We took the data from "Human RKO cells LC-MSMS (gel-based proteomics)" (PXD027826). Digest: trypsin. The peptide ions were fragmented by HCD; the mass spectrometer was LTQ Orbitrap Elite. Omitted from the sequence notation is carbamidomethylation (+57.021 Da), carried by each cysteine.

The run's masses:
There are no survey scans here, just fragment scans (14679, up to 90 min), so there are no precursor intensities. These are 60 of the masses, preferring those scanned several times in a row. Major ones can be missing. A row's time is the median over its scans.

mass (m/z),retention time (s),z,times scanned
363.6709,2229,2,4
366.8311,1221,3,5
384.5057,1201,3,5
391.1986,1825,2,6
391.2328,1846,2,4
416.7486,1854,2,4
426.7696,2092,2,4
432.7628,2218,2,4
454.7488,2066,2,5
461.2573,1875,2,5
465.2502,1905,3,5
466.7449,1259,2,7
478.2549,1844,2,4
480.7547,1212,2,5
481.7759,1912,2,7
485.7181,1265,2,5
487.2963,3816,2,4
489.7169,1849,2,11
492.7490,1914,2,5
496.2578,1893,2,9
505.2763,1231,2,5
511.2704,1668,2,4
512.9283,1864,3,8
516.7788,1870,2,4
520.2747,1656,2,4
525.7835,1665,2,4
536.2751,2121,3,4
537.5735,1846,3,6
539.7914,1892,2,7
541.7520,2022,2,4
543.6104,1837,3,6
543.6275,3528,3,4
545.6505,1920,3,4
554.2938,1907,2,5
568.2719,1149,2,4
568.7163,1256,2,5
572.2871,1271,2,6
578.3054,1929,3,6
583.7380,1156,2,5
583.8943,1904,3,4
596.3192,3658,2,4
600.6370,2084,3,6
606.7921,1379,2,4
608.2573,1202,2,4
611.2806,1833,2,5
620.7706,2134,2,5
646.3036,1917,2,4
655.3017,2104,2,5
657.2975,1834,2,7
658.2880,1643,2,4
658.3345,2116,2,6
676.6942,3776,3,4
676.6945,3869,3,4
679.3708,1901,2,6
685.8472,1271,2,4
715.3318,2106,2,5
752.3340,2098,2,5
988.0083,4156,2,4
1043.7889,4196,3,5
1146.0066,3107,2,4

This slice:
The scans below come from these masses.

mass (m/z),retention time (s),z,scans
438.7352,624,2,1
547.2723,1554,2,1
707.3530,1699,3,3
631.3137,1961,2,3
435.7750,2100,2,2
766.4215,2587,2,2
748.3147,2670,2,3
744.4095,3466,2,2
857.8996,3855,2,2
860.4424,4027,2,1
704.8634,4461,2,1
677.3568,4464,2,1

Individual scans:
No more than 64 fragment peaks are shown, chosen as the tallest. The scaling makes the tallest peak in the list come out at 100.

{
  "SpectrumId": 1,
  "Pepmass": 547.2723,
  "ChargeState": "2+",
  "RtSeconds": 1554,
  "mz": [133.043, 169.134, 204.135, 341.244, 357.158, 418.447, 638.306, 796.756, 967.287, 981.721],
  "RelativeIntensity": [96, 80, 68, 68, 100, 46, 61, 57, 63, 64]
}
Identified fragments:
* 204.135 = y2
* 638.306 = y6
* 357.158 = b3
* 133.043 = a1
Best candidate: CPVVYDGVGK
How sure: highly likely, 90%

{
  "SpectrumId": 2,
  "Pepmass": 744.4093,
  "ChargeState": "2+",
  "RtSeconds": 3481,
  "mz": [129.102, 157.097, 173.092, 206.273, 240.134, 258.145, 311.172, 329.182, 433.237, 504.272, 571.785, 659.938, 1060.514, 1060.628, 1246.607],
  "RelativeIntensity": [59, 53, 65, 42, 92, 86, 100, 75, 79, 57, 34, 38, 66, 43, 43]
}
Identified fragments:
* 433.237 = y5
* 504.272 = y6
* 157.097 = b2
* 258.145 = b3
* 329.182 = b4
* 240.134 = b3-H2O
* 311.172 = b4-H2O
* 129.102 = a2
* 173.092 = internal TA
Best candidate: GVTAVSADGLLAGGATK
How sure: highly likely, 90%

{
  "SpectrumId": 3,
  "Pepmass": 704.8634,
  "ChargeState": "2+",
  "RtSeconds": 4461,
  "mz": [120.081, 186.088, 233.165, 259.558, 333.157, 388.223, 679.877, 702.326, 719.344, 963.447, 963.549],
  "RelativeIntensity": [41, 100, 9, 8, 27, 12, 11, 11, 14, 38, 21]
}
Identified fragments:
* 719.344 = y5
* 963.447 = y7
* 186.088 = b2
* 333.157 = b3
* 702.326 = y5-NH3
* 120.081 = immonium F
Best candidate: ANFIPFPYHFR
How sure: highly likely, 90%

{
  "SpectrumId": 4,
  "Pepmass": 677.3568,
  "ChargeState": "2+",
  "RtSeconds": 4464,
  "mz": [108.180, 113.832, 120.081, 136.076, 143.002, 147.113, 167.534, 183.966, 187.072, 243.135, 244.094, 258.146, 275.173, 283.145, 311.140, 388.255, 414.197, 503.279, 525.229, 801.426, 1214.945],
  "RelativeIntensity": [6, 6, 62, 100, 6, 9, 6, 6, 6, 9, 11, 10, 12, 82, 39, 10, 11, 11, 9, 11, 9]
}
Identified fragments:
* 147.113 = y1
* 275.173 = y2
* 388.255 = y3
* 503.279 = y4
* 311.140 = b2
* 258.146 = y2-NH3
* 283.145 = a2
* 187.072 = internal EG
* 243.135 = internal LE
* 244.094 = internal QD
* 414.197 = internal GLQD
* 120.081 = immonium F
* 136.076 = immonium Y
Best candidate: YFLEGLQDLQK
How sure: almost certain, 99%

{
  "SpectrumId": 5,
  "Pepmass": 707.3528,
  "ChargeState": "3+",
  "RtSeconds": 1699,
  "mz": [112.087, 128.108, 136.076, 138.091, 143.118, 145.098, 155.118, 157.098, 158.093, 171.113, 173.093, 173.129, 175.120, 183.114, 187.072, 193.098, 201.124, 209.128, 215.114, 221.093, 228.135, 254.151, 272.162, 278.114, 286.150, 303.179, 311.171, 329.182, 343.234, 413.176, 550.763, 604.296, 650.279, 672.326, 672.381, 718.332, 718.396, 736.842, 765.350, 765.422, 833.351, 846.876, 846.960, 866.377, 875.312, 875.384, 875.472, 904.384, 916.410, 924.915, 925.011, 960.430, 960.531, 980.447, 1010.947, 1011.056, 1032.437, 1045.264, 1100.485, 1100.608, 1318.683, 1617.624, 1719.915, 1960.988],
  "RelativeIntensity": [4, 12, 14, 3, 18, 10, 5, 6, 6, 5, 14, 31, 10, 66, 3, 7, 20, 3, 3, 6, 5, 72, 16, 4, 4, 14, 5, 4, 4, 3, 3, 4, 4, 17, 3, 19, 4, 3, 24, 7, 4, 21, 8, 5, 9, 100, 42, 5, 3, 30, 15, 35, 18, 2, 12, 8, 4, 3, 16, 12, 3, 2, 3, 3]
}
Identified fragments:
* 175.120 = y1
* 303.179 = y3
* 604.296 = y6
* 718.332 = y7
* 833.351 = y8
* 904.384 = y9
* 1100.485 = y11
* 550.763 = y11 2+
* 672.326 = y13 2+
* 736.842 = y14 2+
* 765.350 = y15 2+
* 846.876 = y16 2+
* 875.384 = y17 2+
* 924.915 = y18 2+
* 960.430 = y19 2+
* 1010.947 = y20 2+
* 201.124 = b2
* 272.162 = b3
* 158.093 = y1-NH3
* 215.114 = y2-NH3
* 286.150 = y3-NH3
* 866.377 = y17-H2O 2+
* 916.410 = y18-NH3 2+
* 183.114 = b2-H2O
* 254.151 = b3-H2O
* 173.129 = a2
* 112.087 = immonium R-NH3
* 136.076 = immonium Y
Best candidate: VTAVGYGESRPVADNATEAGR
How sure: almost certain, 99%

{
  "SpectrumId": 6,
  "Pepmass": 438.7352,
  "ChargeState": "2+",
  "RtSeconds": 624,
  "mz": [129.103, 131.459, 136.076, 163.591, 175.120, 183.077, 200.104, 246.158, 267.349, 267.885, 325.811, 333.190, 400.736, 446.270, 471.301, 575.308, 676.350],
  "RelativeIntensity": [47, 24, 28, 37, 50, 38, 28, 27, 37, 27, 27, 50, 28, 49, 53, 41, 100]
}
Identified fragments:
* 175.120 = y1
* 246.158 = y2
* 333.190 = y3
* 446.270 = y4
* 575.308 = y5
* 676.350 = y6
* 200.104 = b2
* 183.077 = b2-NH3
Best candidate: AQTELSAR as its M+1 isotope
How sure: almost certain, 99%

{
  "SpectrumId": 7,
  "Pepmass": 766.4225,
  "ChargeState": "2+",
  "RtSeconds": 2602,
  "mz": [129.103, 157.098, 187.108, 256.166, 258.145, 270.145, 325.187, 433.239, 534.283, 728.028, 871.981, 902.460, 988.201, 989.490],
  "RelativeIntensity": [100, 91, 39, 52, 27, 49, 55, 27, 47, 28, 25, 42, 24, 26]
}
Identified fragments:
* 433.239 = y4
* 534.283 = y5
* 902.460 = y9
* 989.490 = y10
* 157.098 = b2
* 256.166 = b3
* 258.145 = y2-NH3
* 325.187 = b4-H2O
* 129.103 = a2
* 187.108 = internal VS
* 270.145 = internal PTA
Best candidate: GVVSLSSPTAVTASQK
How sure: highly likely, 90%

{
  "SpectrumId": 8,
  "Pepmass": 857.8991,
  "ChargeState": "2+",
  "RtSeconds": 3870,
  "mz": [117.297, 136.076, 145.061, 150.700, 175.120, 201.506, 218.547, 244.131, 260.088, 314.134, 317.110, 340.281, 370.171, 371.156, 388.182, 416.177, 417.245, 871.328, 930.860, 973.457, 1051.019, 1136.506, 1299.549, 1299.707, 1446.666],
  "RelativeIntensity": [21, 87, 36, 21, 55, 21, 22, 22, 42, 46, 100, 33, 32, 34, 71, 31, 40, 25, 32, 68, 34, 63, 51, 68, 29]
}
Identified fragments:
* 175.120 = y1
* 417.245 = y3
* 145.061 = b2
* 260.088 = b3
* 317.110 = b4
* 416.177 = b5
* 388.182 = a5
* 136.076 = immonium Y
Best candidate: SGDGVYYGSPSIDELR
How sure: highly likely, 90%

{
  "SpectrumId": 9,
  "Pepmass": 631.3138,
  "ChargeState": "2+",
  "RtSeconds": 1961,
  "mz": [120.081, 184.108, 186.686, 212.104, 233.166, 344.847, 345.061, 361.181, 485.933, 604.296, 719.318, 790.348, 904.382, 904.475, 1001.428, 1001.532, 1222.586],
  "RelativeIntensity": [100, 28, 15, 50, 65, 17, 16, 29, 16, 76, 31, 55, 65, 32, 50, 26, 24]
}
Identified fragments:
* 361.181 = y3
* 604.296 = y6
* 719.318 = y7
* 790.348 = y8
* 904.382 = y9
* 1001.428 = y10
* 233.166 = a2
* 120.081 = immonium F
Best candidate: FLPNADGSVGER
How sure: almost certain, 99%

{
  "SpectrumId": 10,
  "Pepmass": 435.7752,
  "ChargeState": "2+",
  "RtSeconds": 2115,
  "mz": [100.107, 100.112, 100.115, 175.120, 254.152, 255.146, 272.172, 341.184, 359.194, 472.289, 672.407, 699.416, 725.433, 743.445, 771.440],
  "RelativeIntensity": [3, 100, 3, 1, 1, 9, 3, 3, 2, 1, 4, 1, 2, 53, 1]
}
Identified fragments:
* 175.120 = y1
* 472.289 = y4
Best candidate: VISVSPLR
How sure: highly likely, 85%
Also possible: VISVSLPR (less likely, 5%)
These differ by one swap of neighbours.

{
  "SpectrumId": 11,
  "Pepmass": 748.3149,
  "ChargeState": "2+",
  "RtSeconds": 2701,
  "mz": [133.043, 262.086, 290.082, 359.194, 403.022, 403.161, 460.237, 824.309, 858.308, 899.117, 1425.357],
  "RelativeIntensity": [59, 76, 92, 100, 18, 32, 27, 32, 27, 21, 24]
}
Identified fragments:
* 359.194 = y3
* 460.237 = y4
* 290.082 = b2
* 403.161 = b3
* 133.043 = a1
* 262.086 = a2
Best candidate: CEICGPDGFTPDK
How sure: highly likely, 90%

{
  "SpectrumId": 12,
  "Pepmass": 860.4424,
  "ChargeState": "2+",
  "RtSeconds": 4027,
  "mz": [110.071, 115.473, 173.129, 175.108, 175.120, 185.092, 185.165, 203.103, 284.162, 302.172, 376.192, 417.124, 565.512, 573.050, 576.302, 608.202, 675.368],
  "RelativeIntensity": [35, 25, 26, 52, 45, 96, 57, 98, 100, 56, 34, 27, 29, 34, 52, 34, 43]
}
Identified fragments:
* 175.120 = y1
* 376.192 = y3
* 576.302 = y5
* 675.368 = y6
* 203.103 = b2
* 302.172 = b3
* 185.092 = b2-H2O
* 284.162 = b3-H2O
* 175.108 = a2
* 417.124 = internal DDGE
Best candidate: TTVLTDDGELVSLSNR
How sure: highly likely, 90%

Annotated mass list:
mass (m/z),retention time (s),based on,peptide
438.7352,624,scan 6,AQTELSAR as its M+1 isotope
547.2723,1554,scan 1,CPVVYDGVGK
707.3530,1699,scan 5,VTAVGYGESRPVADNATEAGR
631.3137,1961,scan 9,FLPNADGSVGER
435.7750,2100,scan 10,VISVSPLR
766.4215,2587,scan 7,GVVSLSSPTAVTASQK
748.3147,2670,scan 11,CEICGPDGFTPDK
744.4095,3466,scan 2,GVTAVSADGLLAGGATK
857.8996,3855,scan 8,SGDGVYYGSPSIDELR
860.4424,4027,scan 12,TTVLTDDGELVSLSNR
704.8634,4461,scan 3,ANFIPFPYHFR
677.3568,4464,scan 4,YFLEGLQDLQK